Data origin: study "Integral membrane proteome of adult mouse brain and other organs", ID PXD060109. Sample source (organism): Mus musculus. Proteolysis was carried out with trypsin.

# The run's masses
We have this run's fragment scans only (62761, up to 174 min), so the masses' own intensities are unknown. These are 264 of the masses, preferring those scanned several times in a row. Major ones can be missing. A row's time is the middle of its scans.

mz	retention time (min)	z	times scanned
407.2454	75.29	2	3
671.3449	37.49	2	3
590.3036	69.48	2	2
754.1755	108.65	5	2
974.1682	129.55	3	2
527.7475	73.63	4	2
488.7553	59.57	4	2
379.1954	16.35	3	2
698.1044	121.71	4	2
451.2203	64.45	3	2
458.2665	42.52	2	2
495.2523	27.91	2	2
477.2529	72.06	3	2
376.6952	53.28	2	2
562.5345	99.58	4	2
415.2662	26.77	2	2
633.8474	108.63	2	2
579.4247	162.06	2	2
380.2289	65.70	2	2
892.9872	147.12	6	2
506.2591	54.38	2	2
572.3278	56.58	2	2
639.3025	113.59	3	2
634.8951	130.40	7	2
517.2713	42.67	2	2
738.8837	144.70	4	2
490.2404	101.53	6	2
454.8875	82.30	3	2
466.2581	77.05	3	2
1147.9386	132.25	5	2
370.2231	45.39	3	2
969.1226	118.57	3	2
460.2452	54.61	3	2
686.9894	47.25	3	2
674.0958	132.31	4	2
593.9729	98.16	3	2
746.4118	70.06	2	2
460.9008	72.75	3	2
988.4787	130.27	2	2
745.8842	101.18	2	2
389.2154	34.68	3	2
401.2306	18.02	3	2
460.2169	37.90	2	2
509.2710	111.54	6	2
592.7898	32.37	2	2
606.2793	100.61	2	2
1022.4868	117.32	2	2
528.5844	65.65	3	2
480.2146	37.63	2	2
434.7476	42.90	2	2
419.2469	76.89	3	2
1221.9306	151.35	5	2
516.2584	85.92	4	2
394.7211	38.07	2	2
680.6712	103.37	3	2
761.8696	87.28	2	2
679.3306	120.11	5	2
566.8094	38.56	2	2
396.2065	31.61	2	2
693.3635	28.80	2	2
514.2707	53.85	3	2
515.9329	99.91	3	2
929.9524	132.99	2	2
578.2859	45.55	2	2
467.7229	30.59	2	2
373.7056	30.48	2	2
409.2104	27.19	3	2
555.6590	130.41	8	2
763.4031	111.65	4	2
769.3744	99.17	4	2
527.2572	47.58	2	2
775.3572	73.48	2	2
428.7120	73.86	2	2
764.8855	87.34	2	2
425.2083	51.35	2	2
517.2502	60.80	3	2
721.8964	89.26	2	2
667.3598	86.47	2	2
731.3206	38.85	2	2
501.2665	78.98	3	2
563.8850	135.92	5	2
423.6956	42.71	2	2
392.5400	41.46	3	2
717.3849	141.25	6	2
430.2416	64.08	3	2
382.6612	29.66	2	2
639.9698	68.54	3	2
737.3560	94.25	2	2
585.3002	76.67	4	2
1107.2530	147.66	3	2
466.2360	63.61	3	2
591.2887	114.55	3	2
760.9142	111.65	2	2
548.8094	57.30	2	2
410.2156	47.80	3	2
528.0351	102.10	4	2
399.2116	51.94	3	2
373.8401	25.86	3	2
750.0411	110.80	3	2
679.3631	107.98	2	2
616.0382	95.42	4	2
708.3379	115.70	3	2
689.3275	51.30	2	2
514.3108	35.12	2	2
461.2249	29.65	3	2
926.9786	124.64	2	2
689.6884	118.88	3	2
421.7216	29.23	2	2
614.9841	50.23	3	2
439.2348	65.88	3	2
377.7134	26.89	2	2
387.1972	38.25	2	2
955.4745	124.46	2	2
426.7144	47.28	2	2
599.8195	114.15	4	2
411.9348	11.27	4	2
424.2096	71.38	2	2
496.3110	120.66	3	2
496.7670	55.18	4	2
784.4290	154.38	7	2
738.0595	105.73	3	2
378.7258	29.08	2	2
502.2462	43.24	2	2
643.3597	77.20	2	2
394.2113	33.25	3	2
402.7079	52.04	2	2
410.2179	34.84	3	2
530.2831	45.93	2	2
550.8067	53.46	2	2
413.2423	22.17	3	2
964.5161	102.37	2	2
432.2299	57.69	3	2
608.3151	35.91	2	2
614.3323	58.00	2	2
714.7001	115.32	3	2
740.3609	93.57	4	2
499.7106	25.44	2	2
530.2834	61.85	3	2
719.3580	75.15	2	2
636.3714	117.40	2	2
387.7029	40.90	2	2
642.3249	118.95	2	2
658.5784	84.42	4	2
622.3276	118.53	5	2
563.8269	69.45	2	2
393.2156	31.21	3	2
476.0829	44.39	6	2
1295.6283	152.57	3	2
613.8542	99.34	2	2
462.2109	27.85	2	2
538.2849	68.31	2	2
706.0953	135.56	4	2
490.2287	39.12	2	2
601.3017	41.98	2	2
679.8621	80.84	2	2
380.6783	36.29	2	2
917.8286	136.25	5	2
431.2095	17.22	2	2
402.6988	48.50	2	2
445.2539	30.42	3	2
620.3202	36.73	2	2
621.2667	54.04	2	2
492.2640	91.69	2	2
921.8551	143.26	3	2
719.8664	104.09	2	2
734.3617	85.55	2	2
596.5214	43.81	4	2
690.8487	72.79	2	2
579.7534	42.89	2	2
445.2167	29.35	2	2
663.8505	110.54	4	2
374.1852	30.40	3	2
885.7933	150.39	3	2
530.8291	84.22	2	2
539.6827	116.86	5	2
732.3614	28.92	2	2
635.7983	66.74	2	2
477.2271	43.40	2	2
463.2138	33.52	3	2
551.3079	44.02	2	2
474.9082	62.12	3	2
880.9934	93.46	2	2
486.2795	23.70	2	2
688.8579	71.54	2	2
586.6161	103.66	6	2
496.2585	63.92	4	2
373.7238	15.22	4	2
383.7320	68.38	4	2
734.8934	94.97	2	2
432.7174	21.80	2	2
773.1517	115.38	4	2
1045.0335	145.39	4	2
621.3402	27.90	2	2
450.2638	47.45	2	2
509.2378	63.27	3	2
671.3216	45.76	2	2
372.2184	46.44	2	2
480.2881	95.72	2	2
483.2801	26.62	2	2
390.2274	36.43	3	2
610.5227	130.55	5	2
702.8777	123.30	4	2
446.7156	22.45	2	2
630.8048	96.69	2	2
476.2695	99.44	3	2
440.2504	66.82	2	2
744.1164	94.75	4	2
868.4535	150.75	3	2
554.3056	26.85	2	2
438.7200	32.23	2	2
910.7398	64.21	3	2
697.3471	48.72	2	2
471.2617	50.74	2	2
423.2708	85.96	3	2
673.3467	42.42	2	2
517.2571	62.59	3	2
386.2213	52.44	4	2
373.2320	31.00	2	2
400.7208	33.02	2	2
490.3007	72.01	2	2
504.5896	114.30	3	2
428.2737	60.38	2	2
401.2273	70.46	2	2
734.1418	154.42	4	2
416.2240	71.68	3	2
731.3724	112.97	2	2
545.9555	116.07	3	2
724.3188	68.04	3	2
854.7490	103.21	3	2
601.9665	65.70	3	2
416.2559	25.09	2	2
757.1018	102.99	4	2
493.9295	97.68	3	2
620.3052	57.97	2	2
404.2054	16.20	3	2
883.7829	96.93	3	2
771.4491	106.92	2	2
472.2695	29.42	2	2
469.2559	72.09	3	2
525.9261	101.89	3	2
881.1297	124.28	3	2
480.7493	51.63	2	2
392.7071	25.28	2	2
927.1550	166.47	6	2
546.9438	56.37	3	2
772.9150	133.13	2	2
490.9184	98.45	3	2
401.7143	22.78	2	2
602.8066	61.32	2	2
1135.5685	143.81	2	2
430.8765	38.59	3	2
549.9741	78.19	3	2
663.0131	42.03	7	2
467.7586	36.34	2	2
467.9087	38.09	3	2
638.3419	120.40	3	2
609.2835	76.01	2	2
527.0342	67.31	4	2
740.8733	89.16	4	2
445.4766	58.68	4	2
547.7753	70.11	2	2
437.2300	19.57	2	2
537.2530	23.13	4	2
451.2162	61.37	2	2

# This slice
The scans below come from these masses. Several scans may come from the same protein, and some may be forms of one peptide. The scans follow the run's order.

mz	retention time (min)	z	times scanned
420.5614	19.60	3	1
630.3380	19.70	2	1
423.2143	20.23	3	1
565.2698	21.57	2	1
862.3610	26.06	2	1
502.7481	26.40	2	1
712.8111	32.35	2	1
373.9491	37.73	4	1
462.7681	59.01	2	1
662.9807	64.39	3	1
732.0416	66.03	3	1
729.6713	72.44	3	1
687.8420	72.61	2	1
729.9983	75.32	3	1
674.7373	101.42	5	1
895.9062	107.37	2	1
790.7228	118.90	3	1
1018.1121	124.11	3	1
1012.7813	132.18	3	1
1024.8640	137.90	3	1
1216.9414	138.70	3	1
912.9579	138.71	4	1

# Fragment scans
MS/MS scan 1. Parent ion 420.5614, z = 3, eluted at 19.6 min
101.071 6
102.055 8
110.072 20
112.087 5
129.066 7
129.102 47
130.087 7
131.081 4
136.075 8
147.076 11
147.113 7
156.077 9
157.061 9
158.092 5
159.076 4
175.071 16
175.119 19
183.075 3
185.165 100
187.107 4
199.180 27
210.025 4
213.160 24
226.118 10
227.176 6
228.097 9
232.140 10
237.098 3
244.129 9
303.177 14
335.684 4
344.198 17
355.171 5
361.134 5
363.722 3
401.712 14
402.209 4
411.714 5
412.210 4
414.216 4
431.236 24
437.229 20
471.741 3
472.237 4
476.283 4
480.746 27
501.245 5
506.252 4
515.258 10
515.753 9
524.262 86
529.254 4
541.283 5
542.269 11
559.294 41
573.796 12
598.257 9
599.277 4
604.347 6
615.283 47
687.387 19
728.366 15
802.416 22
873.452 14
Candidate sequences:
1. LVSSADKQQAGR - 99%
Matched peaks:
185.165	a(2)
524.262	y(10)(2+)
559.294	y(5)
480.746	y(9)(2+)
431.236	y(4)
213.160	b(2)
802.416	y(7)
437.229	y(8)(2+)
687.387	y(6)
175.119	y(1)
344.198	y(6)(2+)
175.071	internal SS
401.712	y(7)(2+)
873.452	y(8)
303.177	y(3)
573.796	y(11)(2+)
147.076	internal SS-28
542.269	y(5)-17
515.258	y(10)-18(2+)
232.140	y(2)
157.061	internal SS-18
515.753	y(10)-17(2+)
244.129	internal DK
129.066	internal AG
101.071	Q immonium
361.134	internal SSAD
158.092	y(1)-17
112.087	R-17 immonium
131.081	internal SA-28
159.076	internal SA
187.107	internal VS
335.684	y(6)-17(2+)
472.237	y(9)-17(2+)
471.741	y(9)-18(2+)

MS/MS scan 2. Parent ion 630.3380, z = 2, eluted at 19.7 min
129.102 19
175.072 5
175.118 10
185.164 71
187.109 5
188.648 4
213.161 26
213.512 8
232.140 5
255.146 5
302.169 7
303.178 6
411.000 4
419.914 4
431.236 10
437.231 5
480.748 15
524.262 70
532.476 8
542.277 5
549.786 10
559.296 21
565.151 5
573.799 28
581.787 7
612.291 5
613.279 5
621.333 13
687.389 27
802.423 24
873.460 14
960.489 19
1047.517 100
Same neutral mass as scan 1, at another charge and at about the same time. The peaks in common include that scan's y(5), y(6), y(7), y(8), y(8)(2+), y(9)(2+), y(10)(2+) and y(11)(2+).
Candidate sequences:
1. LVSSADKQQAGR - 99%
Matched peaks:
1047.517	y(10)
185.164	a(2)
524.262	y(10)(2+)
573.799	y(11)(2+)
687.389	y(6)
213.161	b(2)
802.423	y(7)
559.296	y(5)
960.489	y(9)
480.748	y(9)(2+)
873.460	y(8)
621.333	prec-18(2+)
431.236	y(4)
175.118	y(1)
303.178	y(3)
437.231	y(8)(2+)
232.140	y(2)
542.277	y(5)-17
187.109	internal VS
175.072	internal SS

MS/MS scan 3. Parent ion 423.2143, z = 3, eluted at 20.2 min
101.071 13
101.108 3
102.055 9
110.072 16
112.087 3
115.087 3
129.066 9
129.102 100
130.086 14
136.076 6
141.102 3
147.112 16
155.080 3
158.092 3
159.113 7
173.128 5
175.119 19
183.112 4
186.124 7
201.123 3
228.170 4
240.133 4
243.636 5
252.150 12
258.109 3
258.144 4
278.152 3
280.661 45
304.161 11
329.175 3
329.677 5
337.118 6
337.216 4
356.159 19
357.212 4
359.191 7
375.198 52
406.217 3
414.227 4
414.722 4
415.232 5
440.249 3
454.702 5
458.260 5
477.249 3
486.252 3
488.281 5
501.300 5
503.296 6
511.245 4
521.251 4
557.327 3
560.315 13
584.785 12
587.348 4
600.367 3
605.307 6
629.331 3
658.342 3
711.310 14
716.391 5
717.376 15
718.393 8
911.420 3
Candidate sequences:
1. VKETVC[Trioxidation]GKAER - 90%
Matched peaks:
375.198	y(3)
280.661	y(5)(2+)
356.159	y(6)(2+)
175.119	y(1)
711.310	y(6)
560.315	y(5)
584.785	y(10)(2+)
252.150	y(4)(2+)
304.161	y(2)
102.055	E immonium
359.191	internal KET
337.118	internal C[Trioxidation]GK
503.296	y(4)
243.636	y(4)-17(2+)
458.260	b(4)
357.212	b(3)
228.170	b(2)
557.327	b(5)
112.087	R-17 immonium
440.249	b(4)-18
911.420	y(8)
101.108	K immonium
158.092	y(1)-17

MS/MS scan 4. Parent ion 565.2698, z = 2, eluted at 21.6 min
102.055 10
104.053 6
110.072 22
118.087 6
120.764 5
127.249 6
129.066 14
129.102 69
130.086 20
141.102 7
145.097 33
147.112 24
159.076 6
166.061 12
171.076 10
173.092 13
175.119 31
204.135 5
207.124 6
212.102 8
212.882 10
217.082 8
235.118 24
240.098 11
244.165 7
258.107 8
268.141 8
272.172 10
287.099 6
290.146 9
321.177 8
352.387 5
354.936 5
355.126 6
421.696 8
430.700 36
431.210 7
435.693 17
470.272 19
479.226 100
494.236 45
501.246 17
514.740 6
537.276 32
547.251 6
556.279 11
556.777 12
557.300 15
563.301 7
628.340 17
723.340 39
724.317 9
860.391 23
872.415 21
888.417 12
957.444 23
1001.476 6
Candidate sequences:
1. TAPHC[Carbamidomethyl]LESSK - 99%
Matched peaks:
479.226	y(8)(2+)
129.102	y(1)-18
723.340	y(6)
430.700	y(7)(2+)
145.097	a(2)
147.112	y(1)
957.444	y(8)
860.391	y(7)
110.072	H immonium
130.086	y(1)-17
173.092	b(2)
102.055	E immonium
321.177	y(3)
421.696	y(7)-18(2+)
563.301	y(5)
514.740	y(9)(2+)

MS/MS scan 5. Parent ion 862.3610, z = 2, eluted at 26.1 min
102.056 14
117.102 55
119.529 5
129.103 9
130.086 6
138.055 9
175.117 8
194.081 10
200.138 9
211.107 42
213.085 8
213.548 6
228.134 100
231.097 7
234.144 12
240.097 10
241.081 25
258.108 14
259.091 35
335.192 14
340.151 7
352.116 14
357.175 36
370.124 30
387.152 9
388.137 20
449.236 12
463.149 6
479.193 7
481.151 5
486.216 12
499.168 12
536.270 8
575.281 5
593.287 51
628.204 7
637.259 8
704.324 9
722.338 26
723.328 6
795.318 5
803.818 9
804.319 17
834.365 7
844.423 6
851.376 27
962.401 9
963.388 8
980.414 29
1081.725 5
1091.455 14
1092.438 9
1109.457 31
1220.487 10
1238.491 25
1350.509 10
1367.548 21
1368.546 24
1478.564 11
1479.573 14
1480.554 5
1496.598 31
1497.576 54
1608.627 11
Candidate sequences:
1. VQEEEEEEEGSNTSK - 99%
Matched peaks:
228.134	b(2)
593.287	y(6)
211.107	b(2)-17
357.175	b(3)
259.091	internal EE
1109.457	y(10)
1496.598	y(13)
370.124	internal EEE-18
980.414	y(9)
851.376	y(8)
722.338	y(7)
1238.491	y(11)
241.081	internal EE-18
1368.546	y(12) iso1
1367.548	y(12)
388.137	internal EEE
804.319	y(14)-17(2+)
102.056	E immonium
1479.573	y(13)-17
335.192	y(3)
1091.455	y(10)-18
258.108	internal QE
449.236	y(4)
234.144	y(2)
486.216	b(4)
1478.564	y(13)-18
1350.509	y(12)-17
240.097	internal QE-18
1220.487	y(11)-18
704.324	y(7)-18
200.138	a(2)
1092.438	y(10)-17
387.152	internal QEE
803.818	y(14)-18(2+)
962.401	y(9)-18
129.103	y(1)-18
536.270	y(5)
963.388	y(9)-17
231.097	internal EE-28
340.151	b(3)-17
130.086	y(1)-17
575.281	y(6)-18

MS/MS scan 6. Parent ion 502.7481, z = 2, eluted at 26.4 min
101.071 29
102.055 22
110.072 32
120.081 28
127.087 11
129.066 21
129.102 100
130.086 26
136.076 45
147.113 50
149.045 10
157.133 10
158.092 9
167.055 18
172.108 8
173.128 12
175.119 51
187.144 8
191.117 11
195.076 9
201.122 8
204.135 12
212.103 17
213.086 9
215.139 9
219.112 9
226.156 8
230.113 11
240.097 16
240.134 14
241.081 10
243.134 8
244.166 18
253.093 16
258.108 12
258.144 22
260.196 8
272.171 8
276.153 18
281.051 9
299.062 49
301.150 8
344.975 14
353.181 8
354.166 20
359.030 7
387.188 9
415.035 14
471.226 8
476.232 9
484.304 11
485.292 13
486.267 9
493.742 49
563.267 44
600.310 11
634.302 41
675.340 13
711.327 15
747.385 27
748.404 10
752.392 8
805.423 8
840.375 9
Candidate sequences:
1. QELASAEEK - 99%
Matched peaks:
129.102	y(1)-18
147.113	y(1)
493.742	prec-18(2+)
563.267	y(5)
634.302	y(6)
101.071	a(1)
747.385	y(7)
130.086	y(1)-17
102.055	E immonium
258.144	y(2)-18
354.166	b(3)-17
276.153	y(2)
240.097	b(2)-18
711.327	b(7)-18
258.108	b(2)
230.113	a(2)
241.081	b(2)-17
476.232	y(4)
840.375	b(8)-18
387.188	y(3)-18
353.181	b(3)-18

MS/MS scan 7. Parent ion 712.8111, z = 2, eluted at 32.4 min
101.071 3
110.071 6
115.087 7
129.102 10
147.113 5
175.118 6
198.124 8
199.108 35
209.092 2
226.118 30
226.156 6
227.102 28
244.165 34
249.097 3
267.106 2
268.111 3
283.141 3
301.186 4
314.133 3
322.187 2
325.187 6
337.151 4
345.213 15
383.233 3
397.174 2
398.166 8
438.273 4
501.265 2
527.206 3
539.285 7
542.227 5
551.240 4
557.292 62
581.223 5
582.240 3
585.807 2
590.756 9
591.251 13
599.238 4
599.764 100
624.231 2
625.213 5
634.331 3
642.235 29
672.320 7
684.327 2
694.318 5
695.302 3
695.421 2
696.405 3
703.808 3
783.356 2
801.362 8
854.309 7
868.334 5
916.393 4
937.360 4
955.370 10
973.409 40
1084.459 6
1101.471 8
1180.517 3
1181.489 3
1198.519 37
Candidate sequences:
1. PEPQGDEDPDTPK - 99%
Matched peaks:
599.764	y(11)(2+)
557.292	y(5)
973.409	y(9)
1198.519	y(11)
199.108	a(2)
244.165	y(2)
226.118	internal PQ
642.235	internal PQGDED
227.102	b(2)
345.213	y(3)
591.251	y(11)-17(2+)
129.102	y(1)-18
590.756	y(11)-18(2+)
398.166	internal PQGD
801.362	y(7)
1101.471	y(10)
198.124	internal PQ-28
539.285	y(5)-18
672.320	y(6)
226.156	y(2)-18
542.227	y(10)-18(2+)
147.113	y(1)
868.334	b(8)
916.393	y(8)
551.240	y(10)(2+)
703.808	prec-18(2+)
1180.517	y(11)-18
1181.489	y(11)-17
527.206	internal PQGDE
101.071	Q immonium
283.141	internal PQG
314.133	internal PDT
209.092	b(2)-18
783.356	y(7)-18

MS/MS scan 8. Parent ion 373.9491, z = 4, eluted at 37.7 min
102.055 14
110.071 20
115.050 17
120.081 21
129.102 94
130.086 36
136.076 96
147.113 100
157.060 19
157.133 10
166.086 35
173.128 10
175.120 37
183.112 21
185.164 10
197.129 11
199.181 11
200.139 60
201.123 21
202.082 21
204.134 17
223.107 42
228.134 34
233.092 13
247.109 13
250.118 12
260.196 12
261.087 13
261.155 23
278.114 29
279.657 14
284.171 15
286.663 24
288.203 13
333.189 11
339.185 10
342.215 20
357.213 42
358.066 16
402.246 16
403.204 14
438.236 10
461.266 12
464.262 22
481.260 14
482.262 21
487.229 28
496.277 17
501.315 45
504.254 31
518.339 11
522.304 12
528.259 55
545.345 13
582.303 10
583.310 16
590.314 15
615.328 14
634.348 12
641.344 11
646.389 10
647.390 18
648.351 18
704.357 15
Candidate sequences:
1. KGFGNIATNEDAKK - 99%
Matched peaks:
147.113	y(1)
129.102	y(1)-18
130.086	y(1)-17
504.254	b(5)
487.229	b(5)-17
120.081	F immonium
704.357	y(6)
590.314	y(5)
403.204	y(7)(2+)
102.055	E immonium
461.266	y(4)
333.189	b(3)

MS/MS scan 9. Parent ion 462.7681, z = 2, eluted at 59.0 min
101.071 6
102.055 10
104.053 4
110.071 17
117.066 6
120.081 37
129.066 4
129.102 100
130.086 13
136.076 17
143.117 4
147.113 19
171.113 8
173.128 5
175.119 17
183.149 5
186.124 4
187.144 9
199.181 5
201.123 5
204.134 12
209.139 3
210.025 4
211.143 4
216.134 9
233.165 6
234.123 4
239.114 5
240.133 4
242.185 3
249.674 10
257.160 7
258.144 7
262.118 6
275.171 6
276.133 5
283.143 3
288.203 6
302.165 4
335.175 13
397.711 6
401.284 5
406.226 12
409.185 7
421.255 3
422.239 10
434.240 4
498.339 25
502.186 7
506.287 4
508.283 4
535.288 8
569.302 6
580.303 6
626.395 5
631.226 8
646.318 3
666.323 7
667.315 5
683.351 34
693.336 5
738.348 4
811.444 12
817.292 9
Candidate sequences:
1. IKNFFQK - 99%
Matched peaks:
129.102	y(1)-18
120.081	F immonium
683.351	y(5)
147.113	y(1)
130.086	y(1)-17
811.444	y(6)
406.226	y(6)(2+)
422.239	y(3)
666.323	y(5)-17
258.144	y(2)-17
409.185	internal NFF
257.160	y(2)-18
101.071	Q immonium
275.171	y(2)
397.711	y(6)-17(2+)
569.302	y(4)
242.185	b(2)

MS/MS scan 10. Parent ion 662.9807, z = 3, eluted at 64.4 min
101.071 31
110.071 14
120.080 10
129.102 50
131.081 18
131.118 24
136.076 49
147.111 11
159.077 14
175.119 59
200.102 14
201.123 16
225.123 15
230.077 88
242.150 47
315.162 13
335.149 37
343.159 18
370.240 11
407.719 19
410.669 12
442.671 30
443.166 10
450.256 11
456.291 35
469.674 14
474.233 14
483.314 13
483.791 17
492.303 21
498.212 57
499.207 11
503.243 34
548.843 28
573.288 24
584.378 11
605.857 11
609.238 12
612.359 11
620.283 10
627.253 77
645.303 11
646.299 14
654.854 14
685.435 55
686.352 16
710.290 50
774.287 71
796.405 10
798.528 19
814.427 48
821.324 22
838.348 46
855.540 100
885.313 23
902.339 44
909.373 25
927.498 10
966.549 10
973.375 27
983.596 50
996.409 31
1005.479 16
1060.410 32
Candidate sequences:
1. IQKLESDISAQM[Oxidation]EYC[Carbamidomethyl]R - 99%
Matched peaks:
627.253	y(4)
774.287	y(5)
175.119	y(1)
498.212	y(3)
710.290	y(5)-64
136.076	Y immonium
814.427	b(7)
242.150	b(2)
838.348	y(6)-64
902.339	y(6)
335.149	y(2)
1060.410	y(8)
101.071	Q immonium
442.671	y(6)-18(2+)
973.375	y(7)
885.313	y(6)-17
407.719	b(7)(2+)
225.123	b(2)-17
609.238	y(4)-18
584.378	a(5)
370.240	b(3)
612.359	b(5)
443.166	y(6)-17(2+)
927.498	b(8)
796.405	b(7)-18

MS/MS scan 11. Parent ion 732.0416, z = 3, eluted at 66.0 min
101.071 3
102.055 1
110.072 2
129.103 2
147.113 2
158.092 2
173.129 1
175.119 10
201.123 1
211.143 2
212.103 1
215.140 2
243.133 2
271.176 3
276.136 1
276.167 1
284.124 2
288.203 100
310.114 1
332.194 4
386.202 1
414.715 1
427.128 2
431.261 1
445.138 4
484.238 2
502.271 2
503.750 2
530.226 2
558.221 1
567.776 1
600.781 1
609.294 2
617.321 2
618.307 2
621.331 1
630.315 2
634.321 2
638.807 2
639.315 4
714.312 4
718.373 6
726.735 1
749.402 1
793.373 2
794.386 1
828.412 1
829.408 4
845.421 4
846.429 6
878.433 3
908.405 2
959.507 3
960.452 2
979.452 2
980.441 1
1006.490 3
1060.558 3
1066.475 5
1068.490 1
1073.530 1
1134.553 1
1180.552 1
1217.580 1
Candidate sequences:
1. LELHQQEQQTLQTDAVNAK - 99%
Matched peaks:
718.373	y(7)
846.429	y(8)
332.194	y(3)
829.408	y(8)-17
1006.490	b(8)
878.433	b(7)
101.071	Q immonium
959.507	y(9)
1060.558	y(10)
609.294	b(10)-18(2+)
617.321	y(6)
110.072	H immonium
503.750	b(8)(2+)
215.140	a(2)
618.307	b(10)(2+)
243.133	b(2)
147.113	y(1)
129.103	y(1)-18
201.123	y(2)-17
567.776	b(9)(2+)
431.261	y(4)
749.402	b(6)
1134.553	b(9)
621.331	b(5)
828.412	y(8)-18
1217.580	b(10)-18
414.715	y(8)-18(2+)
102.055	E immonium
Likely co-fragmented peptide: ADPLSADYQPETR/2 at m/z 731.84, with y(1) 175.119, y(2) 276.167, b(3) 284.124, b(5) 484.238, y(5) 630.315, y(7) 908.405, y(9) 1066.475

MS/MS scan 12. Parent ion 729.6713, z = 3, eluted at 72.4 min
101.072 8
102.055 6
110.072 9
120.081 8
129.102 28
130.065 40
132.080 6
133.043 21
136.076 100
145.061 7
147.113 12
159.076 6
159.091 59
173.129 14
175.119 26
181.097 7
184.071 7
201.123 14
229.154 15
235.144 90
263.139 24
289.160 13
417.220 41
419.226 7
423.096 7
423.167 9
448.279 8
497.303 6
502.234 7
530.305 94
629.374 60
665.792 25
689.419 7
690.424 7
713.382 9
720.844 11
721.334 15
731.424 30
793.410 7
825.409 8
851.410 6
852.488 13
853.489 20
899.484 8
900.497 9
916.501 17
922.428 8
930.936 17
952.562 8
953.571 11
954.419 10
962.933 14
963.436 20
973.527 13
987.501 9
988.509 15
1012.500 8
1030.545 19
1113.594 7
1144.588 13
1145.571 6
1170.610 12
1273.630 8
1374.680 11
Candidate sequences:
1. VYC[Carbamidomethyl]DM[Oxidation]KTENGGWTVIQNR - 99%
Matched peaks:
136.076	Y immonium
530.305	y(4)
235.144	a(2)
629.374	y(5)
159.091	W immonium
417.220	y(3)
175.119	y(1)
263.139	b(2)
133.043	C(cam) immonium
963.436	y(16)(2+) iso1
1030.545	y(9)
916.501	y(7)
930.936	y(16)-64(2+)
173.129	internal TV-28
962.933	y(16)(2+)
201.123	internal TV
289.160	y(2)
1144.588	y(10)
973.527	y(8)
1374.680	y(12)
954.419	y(16)-17(2+)
423.167	b(3)
825.409	y(14)(2+)
1273.630	y(11)
101.072	Q immonium
793.410	y(14)-64(2+)
102.055	E immonium

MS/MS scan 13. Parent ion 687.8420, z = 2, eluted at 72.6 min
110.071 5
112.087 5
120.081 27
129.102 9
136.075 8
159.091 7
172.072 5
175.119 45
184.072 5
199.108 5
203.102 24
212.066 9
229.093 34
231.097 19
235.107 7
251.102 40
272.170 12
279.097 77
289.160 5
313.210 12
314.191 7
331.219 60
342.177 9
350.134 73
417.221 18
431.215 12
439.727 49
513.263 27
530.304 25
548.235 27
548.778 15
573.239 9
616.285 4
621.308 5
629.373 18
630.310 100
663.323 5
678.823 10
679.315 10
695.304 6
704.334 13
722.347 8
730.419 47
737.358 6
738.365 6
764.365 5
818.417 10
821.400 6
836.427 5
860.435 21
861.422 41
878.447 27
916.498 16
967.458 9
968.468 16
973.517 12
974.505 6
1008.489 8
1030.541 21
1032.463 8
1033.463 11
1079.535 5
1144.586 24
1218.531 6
Against scan 12, the neutral mass is about 812.32 Da lighter. The peaks in common include that scan's y(2), y(3), y(4), y(5), y(7), y(8), y(9) and y(10).
Candidate sequences:
1. TENGGWTVIQNR - 99%
Matched peaks:
730.419	y(6)
175.119	y(1)
229.093	internal NGG
530.304	y(4)
203.102	a(2)
1144.586	y(10)
1030.541	y(9)
231.097	b(2)
417.221	y(3)
629.373	y(5)
916.498	y(7)
973.517	y(8)
159.091	W immonium
289.160	y(2)
112.087	R-17 immonium

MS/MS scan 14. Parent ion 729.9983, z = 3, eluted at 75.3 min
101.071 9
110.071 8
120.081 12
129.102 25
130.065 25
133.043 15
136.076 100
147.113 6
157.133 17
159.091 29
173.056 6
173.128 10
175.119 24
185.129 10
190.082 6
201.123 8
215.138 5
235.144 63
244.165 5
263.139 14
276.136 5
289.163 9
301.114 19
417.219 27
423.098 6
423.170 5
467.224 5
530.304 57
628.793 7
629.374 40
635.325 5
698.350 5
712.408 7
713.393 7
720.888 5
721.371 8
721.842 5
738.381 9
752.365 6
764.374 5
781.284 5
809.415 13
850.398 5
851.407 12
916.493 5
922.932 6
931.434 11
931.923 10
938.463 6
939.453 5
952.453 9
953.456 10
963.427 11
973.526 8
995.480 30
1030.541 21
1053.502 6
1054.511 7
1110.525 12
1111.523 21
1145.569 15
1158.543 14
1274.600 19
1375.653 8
Relative to scan 12, the neutral mass is about 0.98 Da heavier. The peaks in common include that scan's y(1), y(2), y(3), y(4), y(5), y(7), y(8) and y(9). Moved by the same mass, divided by the ion's charge: that scan's y(10) to 1145.569, y(11) to 1274.600, y(12) to 1375.653, y(16)(2+) to 963.427.
Candidate sequences:
1. VYC[Carbamidomethyl]DM[Oxidation]KTEN[Deamidated]GGWTVIQNR - 99%
Matched peaks:
136.076	Y immonium
235.144	a(2)
530.304	y(4)
629.374	y(5)
159.091	W immonium
417.219	y(3)
175.119	y(1)
1030.541	y(9)
1274.600	y(11)
133.043	C(cam) immonium
1145.569	y(10)
263.139	b(2)
963.427	y(16)(2+)
931.434	y(16)-64(2+)
173.128	internal TV-28
289.163	y(2)
101.071	Q immonium
973.526	y(8)
1375.653	y(12)
201.123	internal TV
712.408	y(6)-18
713.393	y(6)-17
173.056	internal N[Deamidated]G
423.098	internal C[Carbamidomethyl]DM[Oxidation]
916.493	y(7)
276.136	internal M[Oxidation]K
423.170	b(3)

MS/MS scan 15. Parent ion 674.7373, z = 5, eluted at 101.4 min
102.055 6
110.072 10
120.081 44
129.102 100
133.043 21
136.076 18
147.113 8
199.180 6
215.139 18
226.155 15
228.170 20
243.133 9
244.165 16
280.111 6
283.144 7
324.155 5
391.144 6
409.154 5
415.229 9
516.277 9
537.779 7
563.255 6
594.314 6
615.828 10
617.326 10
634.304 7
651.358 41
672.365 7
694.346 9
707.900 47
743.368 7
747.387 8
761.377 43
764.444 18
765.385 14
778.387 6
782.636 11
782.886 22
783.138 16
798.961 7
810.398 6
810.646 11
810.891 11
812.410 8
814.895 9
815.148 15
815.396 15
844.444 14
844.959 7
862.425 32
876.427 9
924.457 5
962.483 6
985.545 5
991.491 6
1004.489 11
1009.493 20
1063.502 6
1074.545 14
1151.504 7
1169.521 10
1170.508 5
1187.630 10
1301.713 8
Relative to scan 6, the neutral mass is about 2365.17 Da heavier. Shared peaks include scan 6's y(1), y(6) and y(7).
Candidate sequences:
1. LEDQLHDLTELHQHETANLKQELASAEEK - 90%
Matched peaks:
129.102	y(1)-18
215.139	a(2)
1004.489	y(9)
110.072	H immonium
243.133	b(2)
876.427	y(8)
747.387	y(7)
147.113	y(1)
634.304	y(6)
102.055	E immonium
924.457	y(24)(3+)

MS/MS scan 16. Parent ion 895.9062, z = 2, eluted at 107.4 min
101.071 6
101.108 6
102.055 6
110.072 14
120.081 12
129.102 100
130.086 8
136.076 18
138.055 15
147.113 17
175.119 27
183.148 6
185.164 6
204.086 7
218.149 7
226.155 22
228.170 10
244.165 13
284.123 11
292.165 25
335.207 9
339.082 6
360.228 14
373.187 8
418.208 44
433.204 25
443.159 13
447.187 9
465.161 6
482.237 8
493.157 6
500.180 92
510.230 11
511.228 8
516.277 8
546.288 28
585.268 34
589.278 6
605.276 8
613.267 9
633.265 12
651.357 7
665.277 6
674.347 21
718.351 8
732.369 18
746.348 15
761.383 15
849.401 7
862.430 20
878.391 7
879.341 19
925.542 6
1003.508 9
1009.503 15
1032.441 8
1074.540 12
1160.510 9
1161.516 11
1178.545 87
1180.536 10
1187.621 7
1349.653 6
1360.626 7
Candidate sequences:
1. KYC[Trioxidation]GLPGEYWLGNDK - 85%
2. other - 15%
Matched peaks:
129.102	y(1)-18
500.180	b(4)
1178.545	y(10)
585.268	a(5)
546.288	y(5)
292.165	b(2)
433.204	y(4)
136.076	Y immonium
732.369	y(6)
147.113	y(1)
746.348	internal PGEYWL
443.159	b(3)
633.265	internal PGEYW
284.123	internal PGE
1161.516	y(10)-17
613.267	b(5)
447.187	internal PGEY
130.086	y(1)-17
102.055	E immonium
101.108	a(1)

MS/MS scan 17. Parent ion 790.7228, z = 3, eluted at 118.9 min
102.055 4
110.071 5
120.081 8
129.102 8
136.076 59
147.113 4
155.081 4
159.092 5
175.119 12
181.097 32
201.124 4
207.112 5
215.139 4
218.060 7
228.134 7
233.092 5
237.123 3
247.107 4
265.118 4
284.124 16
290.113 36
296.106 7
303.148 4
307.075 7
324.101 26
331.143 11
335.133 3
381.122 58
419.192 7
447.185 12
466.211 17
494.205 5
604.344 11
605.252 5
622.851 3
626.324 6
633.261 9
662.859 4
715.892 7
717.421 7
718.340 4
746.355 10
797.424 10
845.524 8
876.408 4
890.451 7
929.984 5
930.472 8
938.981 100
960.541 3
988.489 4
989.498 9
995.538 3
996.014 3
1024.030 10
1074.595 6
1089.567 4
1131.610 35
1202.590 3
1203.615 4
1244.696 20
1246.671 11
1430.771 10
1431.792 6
Candidate sequences:
1. YC[Carbamidomethyl]GLPGEYWLGNDKISQLTR - 99%
Matched peaks:
938.981	y(16)(2+)
136.076	Y immonium
381.122	b(3)
1131.610	y(10)
324.101	b(2)
1244.696	y(11)
466.211	a(4)
284.124	internal PGE
175.119	y(1)
447.185	internal PGEY
331.143	internal C[Carbamidomethyl]GL
604.344	y(5)
1430.771	y(12)
1024.030	y(18)(2+)
746.355	internal PGEYWL
797.424	y(13)(2+)
930.472	y(16)-17(2+)
845.524	y(7)
218.060	internal C[Carbamidomethyl]G
890.451	y(15)(2+)
296.106	a(2)
717.421	y(6)
715.892	y(12)(2+)
1074.595	y(9)
159.092	W immonium
494.205	b(4)
929.984	y(16)-18(2+)
155.081	internal PG
215.139	internal LT
102.055	E immonium
201.124	internal IS
622.851	y(11)(2+)
995.538	y(17)(2+)
960.541	y(8)

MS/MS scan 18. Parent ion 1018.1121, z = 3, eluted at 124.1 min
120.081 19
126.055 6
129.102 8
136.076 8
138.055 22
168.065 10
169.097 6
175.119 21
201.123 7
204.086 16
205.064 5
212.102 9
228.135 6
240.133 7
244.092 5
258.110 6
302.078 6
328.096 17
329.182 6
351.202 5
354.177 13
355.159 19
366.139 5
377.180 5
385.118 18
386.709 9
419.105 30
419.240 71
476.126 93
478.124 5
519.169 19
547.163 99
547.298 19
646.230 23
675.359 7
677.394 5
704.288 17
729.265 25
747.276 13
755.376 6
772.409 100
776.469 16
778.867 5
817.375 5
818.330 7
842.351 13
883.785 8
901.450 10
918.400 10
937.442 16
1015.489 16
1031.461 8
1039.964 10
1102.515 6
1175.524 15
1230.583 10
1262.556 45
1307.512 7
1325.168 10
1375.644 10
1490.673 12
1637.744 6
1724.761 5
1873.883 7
Candidate sequences:
1. [Gln->pyro-Glu]-QC[Carbamidomethyl]M[Oxidation]GAVTLNPAADSFDISC[Carbamidomethyl]NEPGAQPFR - 99%
Matched peaks:
772.409	y(7)
547.163	b(5)
476.126	b(4)
419.240	y(3)
1262.556	y(11)
419.105	b(3)
729.265	b(7)-18
646.230	b(6)
175.119	y(1)
120.081	F immonium
519.169	a(5)
355.159	internal PAAD
547.298	y(4)
1015.489	y(9)
1175.524	y(10)
747.276	b(7)
842.351	b(8)-18
354.177	internal NPAA
1490.673	y(13)
1375.644	y(12)
1039.964	y(19)(2+)
901.450	y(8)
212.102	internal NP
386.709	y(7)(2+)
675.359	y(6)
201.123	internal VT
240.133	internal PAA
228.135	internal LN
258.110	internal AAD
329.182	internal TLN
169.097	internal PA
1637.744	y(14)
755.376	y(7)-17
205.064	internal M[Oxidation]G
244.092	internal NE
1724.761	y(15)

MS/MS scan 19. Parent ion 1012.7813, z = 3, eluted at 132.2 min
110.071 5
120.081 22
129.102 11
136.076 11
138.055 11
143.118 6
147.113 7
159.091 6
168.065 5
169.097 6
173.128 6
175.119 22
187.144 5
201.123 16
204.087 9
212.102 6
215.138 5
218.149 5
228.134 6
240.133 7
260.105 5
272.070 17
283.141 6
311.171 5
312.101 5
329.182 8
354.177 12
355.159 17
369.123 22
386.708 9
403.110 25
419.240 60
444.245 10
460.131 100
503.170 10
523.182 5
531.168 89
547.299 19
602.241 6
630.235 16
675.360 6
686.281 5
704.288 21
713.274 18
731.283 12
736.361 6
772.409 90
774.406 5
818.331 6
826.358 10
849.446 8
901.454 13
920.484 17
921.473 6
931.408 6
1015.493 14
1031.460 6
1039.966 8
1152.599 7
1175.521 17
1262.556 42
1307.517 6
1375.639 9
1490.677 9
Relative to scan 18, this peptide measures about 15.99 Da lighter. Shared peaks include that scan's y(7)(2+), y(8), y(9), y(10), y(11), y(12), y(13) and y(19)(2+). Moved by the same mass: scan 18's b(3) to 403.110, b(4) to 460.131, b(5) to 531.168, b(6) to 630.235, b(7) to 731.283.
Candidate sequences:
1. [Gln->pyro-Glu]-QC[Carbamidomethyl]MGAVTLNPAADSFDISC[Carbamidomethyl]NEPGAQPFR - 99%
Matched peaks:
460.131	b(4)
772.409	y(7)
531.168	b(5)
419.240	y(3)
1262.556	y(11)
403.110	b(3)
120.081	F immonium
175.119	y(1)
547.299	y(4)
713.274	b(7)-18
355.159	internal PAAD
272.070	b(2)
1175.521	y(10)
630.235	b(6)
201.123	internal VT
1015.493	y(9)
901.454	y(8)
354.177	internal NPAA
731.283	b(7)
503.170	a(5)
826.358	b(8)-18
1375.639	y(12)
386.708	y(7)(2+)
1490.677	y(13)
329.182	internal TLN
1039.966	y(19)(2+)
240.133	internal PAA
212.102	internal NP
675.360	y(6)
173.128	internal VT-28
283.141	internal NPA
169.097	internal PA
228.134	internal LN
1031.460	y(19)-17(2+)
602.241	a(6)
215.138	internal TL
187.144	internal TL-28
311.171	internal TLN-18
260.105	internal MGA

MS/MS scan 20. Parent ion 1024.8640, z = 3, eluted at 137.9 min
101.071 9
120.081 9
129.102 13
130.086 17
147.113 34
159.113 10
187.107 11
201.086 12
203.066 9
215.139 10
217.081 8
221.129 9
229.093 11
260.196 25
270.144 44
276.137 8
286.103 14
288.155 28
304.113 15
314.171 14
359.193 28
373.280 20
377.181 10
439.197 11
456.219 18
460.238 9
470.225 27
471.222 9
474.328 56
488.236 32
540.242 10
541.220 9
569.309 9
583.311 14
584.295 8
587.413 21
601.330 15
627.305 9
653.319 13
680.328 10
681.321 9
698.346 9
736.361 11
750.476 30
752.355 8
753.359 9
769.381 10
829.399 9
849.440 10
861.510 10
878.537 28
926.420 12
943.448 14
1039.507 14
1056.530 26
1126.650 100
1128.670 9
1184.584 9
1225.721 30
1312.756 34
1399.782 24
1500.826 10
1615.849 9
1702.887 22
Candidate sequences:
1. SSIAELNNNIQSVSDTSSVTFQYLTLLK - 99%
Matched peaks:
1126.650	y(9)
474.328	y(4)
270.144	b(3)-18
147.113	y(1)
1312.756	y(11)
488.236	b(5)
1225.721	y(10)
750.476	y(6)
878.537	y(7)
359.193	b(4)
288.155	b(3)
470.225	b(5)-18
1056.530	b(10)
260.196	y(2)
1399.782	y(12)
1702.887	y(15)
587.413	y(5)
373.280	y(3)
456.219	internal LNNN
130.086	y(1)-17
304.113	internal SDT
1039.507	b(10)-17
583.311	b(6)-18
286.103	internal SDT-18
943.448	b(9)
314.171	internal IAE
129.102	y(1)-18
926.420	b(9)-17
201.086	internal AE
187.107	internal SV
229.093	internal NN
439.197	internal FQY
215.139	internal LT
377.181	internal TFQ
159.113	internal SV-28
861.510	y(7)-17
1500.826	y(13)
540.242	internal TFQY
203.066	internal SD
101.071	Q immonium
120.081	F immonium
471.222	internal ELNN
829.399	b(8)
1184.584	b(11)
1615.849	y(14)
460.238	a(5)
217.081	internal DT

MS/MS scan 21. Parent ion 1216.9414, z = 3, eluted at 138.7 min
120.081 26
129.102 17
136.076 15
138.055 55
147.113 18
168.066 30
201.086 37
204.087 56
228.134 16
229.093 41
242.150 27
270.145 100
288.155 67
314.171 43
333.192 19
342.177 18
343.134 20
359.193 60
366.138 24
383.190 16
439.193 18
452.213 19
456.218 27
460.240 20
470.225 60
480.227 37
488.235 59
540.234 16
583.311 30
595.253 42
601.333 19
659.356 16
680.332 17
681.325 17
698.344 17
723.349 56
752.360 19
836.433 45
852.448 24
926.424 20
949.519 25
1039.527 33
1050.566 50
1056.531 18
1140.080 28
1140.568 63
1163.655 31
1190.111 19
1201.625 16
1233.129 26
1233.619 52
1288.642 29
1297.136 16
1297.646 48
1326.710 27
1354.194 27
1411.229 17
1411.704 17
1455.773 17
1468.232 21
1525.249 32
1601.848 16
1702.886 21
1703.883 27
Compared with scan 20, this peptide measures about 576.23 Da heavier. Recurring here: that scan's b(3), b(4), b(5), b(10) and y(1). Moved by the same mass: scan 20's y(2) to 836.433 (y(6) here), y(3) to 949.519 (y(7) here), y(4) to 1050.566 (y(8) here), y(5) to 1163.655 (y(9) here), y(6) to 1326.710 (y(10) here).
Candidate sequences:
1. SSIAELNNNIQSVSDTSSVTFQYLTLLKDM[Oxidation]WK - 99%
Matched peaks:
270.145	b(3)-18
288.155	b(3)
470.225	b(5)-18
359.193	b(4)
488.235	b(5)
723.349	y(5)
1050.566	y(8)
836.433	y(6)
314.171	internal IAE
595.253	y(4)
229.093	internal NN
480.227	y(3)
201.086	internal AE
1163.655	y(9)
583.311	b(6)-18
1288.642	y(22)-17(2+)
1703.883	y(13) iso1
456.218	internal LNNN
1326.710	y(10)
242.150	internal IQ
120.081	F immonium
949.519	y(7)
1702.886	y(13)
343.134	internal NNN
460.240	a(5)
926.424	b(9)-17
333.192	y(2)
342.177	internal LNN
1056.531	b(10)
147.113	y(1)
129.102	y(1)-18
228.134	internal LN
1601.848	y(12)
1297.136	y(22)(2+)
136.076	Y immonium

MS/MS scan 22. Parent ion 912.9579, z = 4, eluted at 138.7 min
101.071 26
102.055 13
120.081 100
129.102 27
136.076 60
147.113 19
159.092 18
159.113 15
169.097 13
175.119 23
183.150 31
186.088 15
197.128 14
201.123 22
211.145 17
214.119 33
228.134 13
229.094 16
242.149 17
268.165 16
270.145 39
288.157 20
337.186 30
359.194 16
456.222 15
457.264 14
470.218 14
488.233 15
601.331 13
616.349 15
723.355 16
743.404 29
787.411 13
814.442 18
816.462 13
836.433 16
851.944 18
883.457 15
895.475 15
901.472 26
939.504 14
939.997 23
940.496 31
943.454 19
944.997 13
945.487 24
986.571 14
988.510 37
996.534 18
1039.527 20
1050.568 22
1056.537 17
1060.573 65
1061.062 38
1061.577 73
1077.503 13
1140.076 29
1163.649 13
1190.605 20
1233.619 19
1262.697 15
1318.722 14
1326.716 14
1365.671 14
Same neutral mass as scan 21, at another charge and at about the same time. The peaks in common include that scan's b(5), b(10), y(1), y(5), y(6), y(8), y(9) and y(10).
Candidate sequences:
1. SSIAELNNNIQSVSDTSSVTFQYLTLLKDM[Oxidation]WK - 99%
Matched peaks:
120.081	F immonium
136.076	Y immonium
270.145	b(3)-18
988.510	y(16)(2+)
1140.076	y(19)(2+)
129.102	y(1)-18
901.472	y(14)(2+)
101.071	Q immonium
1050.568	y(8)
288.157	b(3)
943.454	b(9)
147.113	y(1)
851.944	y(13)(2+)
159.092	W immonium
1056.537	b(10)
723.355	y(5)
836.433	y(6)
359.194	b(4)
456.222	internal LNNN
488.233	b(5)
470.218	b(5)-18
1326.716	y(10)
986.571	y(8)-64
102.055	E immonium
1163.649	y(9)
601.331	y(14)(3+)
944.997	y(15)(2+)

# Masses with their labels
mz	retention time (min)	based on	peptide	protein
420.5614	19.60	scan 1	LVSSADKQQAGR	Tmcc3
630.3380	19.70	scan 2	LVSSADKQQAGR	Tmcc3
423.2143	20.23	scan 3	VKETVC[Trioxidation]GKAER	Camp
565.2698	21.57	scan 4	TAPHC[Carbamidomethyl]LESSK	Tmcc3
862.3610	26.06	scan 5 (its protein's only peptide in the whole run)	VQEEEEEEEGSNTSK	Flvcr2 (rests on one peptide)
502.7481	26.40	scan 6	QELASAEEK	Tmcc3
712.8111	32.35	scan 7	PEPQGDEDPDTPK	Camp
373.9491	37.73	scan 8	KGFGNIATNEDAKK	Fgb
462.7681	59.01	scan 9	IKNFFQK	Camp
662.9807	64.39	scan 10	IQKLESDISAQM[Oxidation]EYC[Carbamidomethyl]R	Fgb
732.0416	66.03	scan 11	LELHQQEQQTLQTDAVNAK	Tmcc3
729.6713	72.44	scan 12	VYC[Carbamidomethyl]DM[Oxidation]KTENGGWTVIQNR	Fgb
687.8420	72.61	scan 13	TENGGWTVIQNR	Fgb
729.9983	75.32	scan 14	VYC[Carbamidomethyl]DM[Oxidation]KTEN[Deamidated]GGWTVIQNR	Fgb
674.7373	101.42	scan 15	LEDQLHDLTELHQHETANLKQELASAEEK	Tmcc3
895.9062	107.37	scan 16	KYC[Trioxidation]GLPGEYWLGNDK	Fgb
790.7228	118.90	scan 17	YC[Carbamidomethyl]GLPGEYWLGNDKISQLTR	Fgb
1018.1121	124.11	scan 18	[Gln->pyro-Glu]-QC[Carbamidomethyl]M[Oxidation]GAVTLNPAADSFDISC[Carbamidomethyl]NEPGAQPFR	Camp
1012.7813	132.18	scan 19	[Gln->pyro-Glu]-QC[Carbamidomethyl]MGAVTLNPAADSFDISC[Carbamidomethyl]NEPGAQPFR	Camp
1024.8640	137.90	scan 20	SSIAELNNNIQSVSDTSSVTFQYLTLLK	Fgb
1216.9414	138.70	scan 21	SSIAELNNNIQSVSDTSSVTFQYLTLLKDM[Oxidation]WK	Fgb
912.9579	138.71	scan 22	SSIAELNNNIQSVSDTSSVTFQYLTLLKDM[Oxidation]WK	Fgb

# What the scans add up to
- Scans 1, 2, 4, 6, 11 and 15: 5 peptides of Transmembrane and coiled-coil domain protein 3 (Tmcc3, Q8R310). These scans cover residues 99-110, 176-185, 336-364 and 390-408 of its 477 residues.
- Scans 3, 7, 9, 18 and 19: 4 peptides of Cathelicidin antimicrobial peptide (Camp, P51437). These scans cover residues 60-72, 78-88, 104-131 and 160-166 of its 172 residues.
- Scans 8, 10, 12, 13, 14, 16, 17, 20, 21 and 22: 8 peptides of Fibrinogen beta chain (Fgb, Q8K0E8). These scans cover residues 115-146, 199-214, 258-275 and 291-324 of its 481 residues.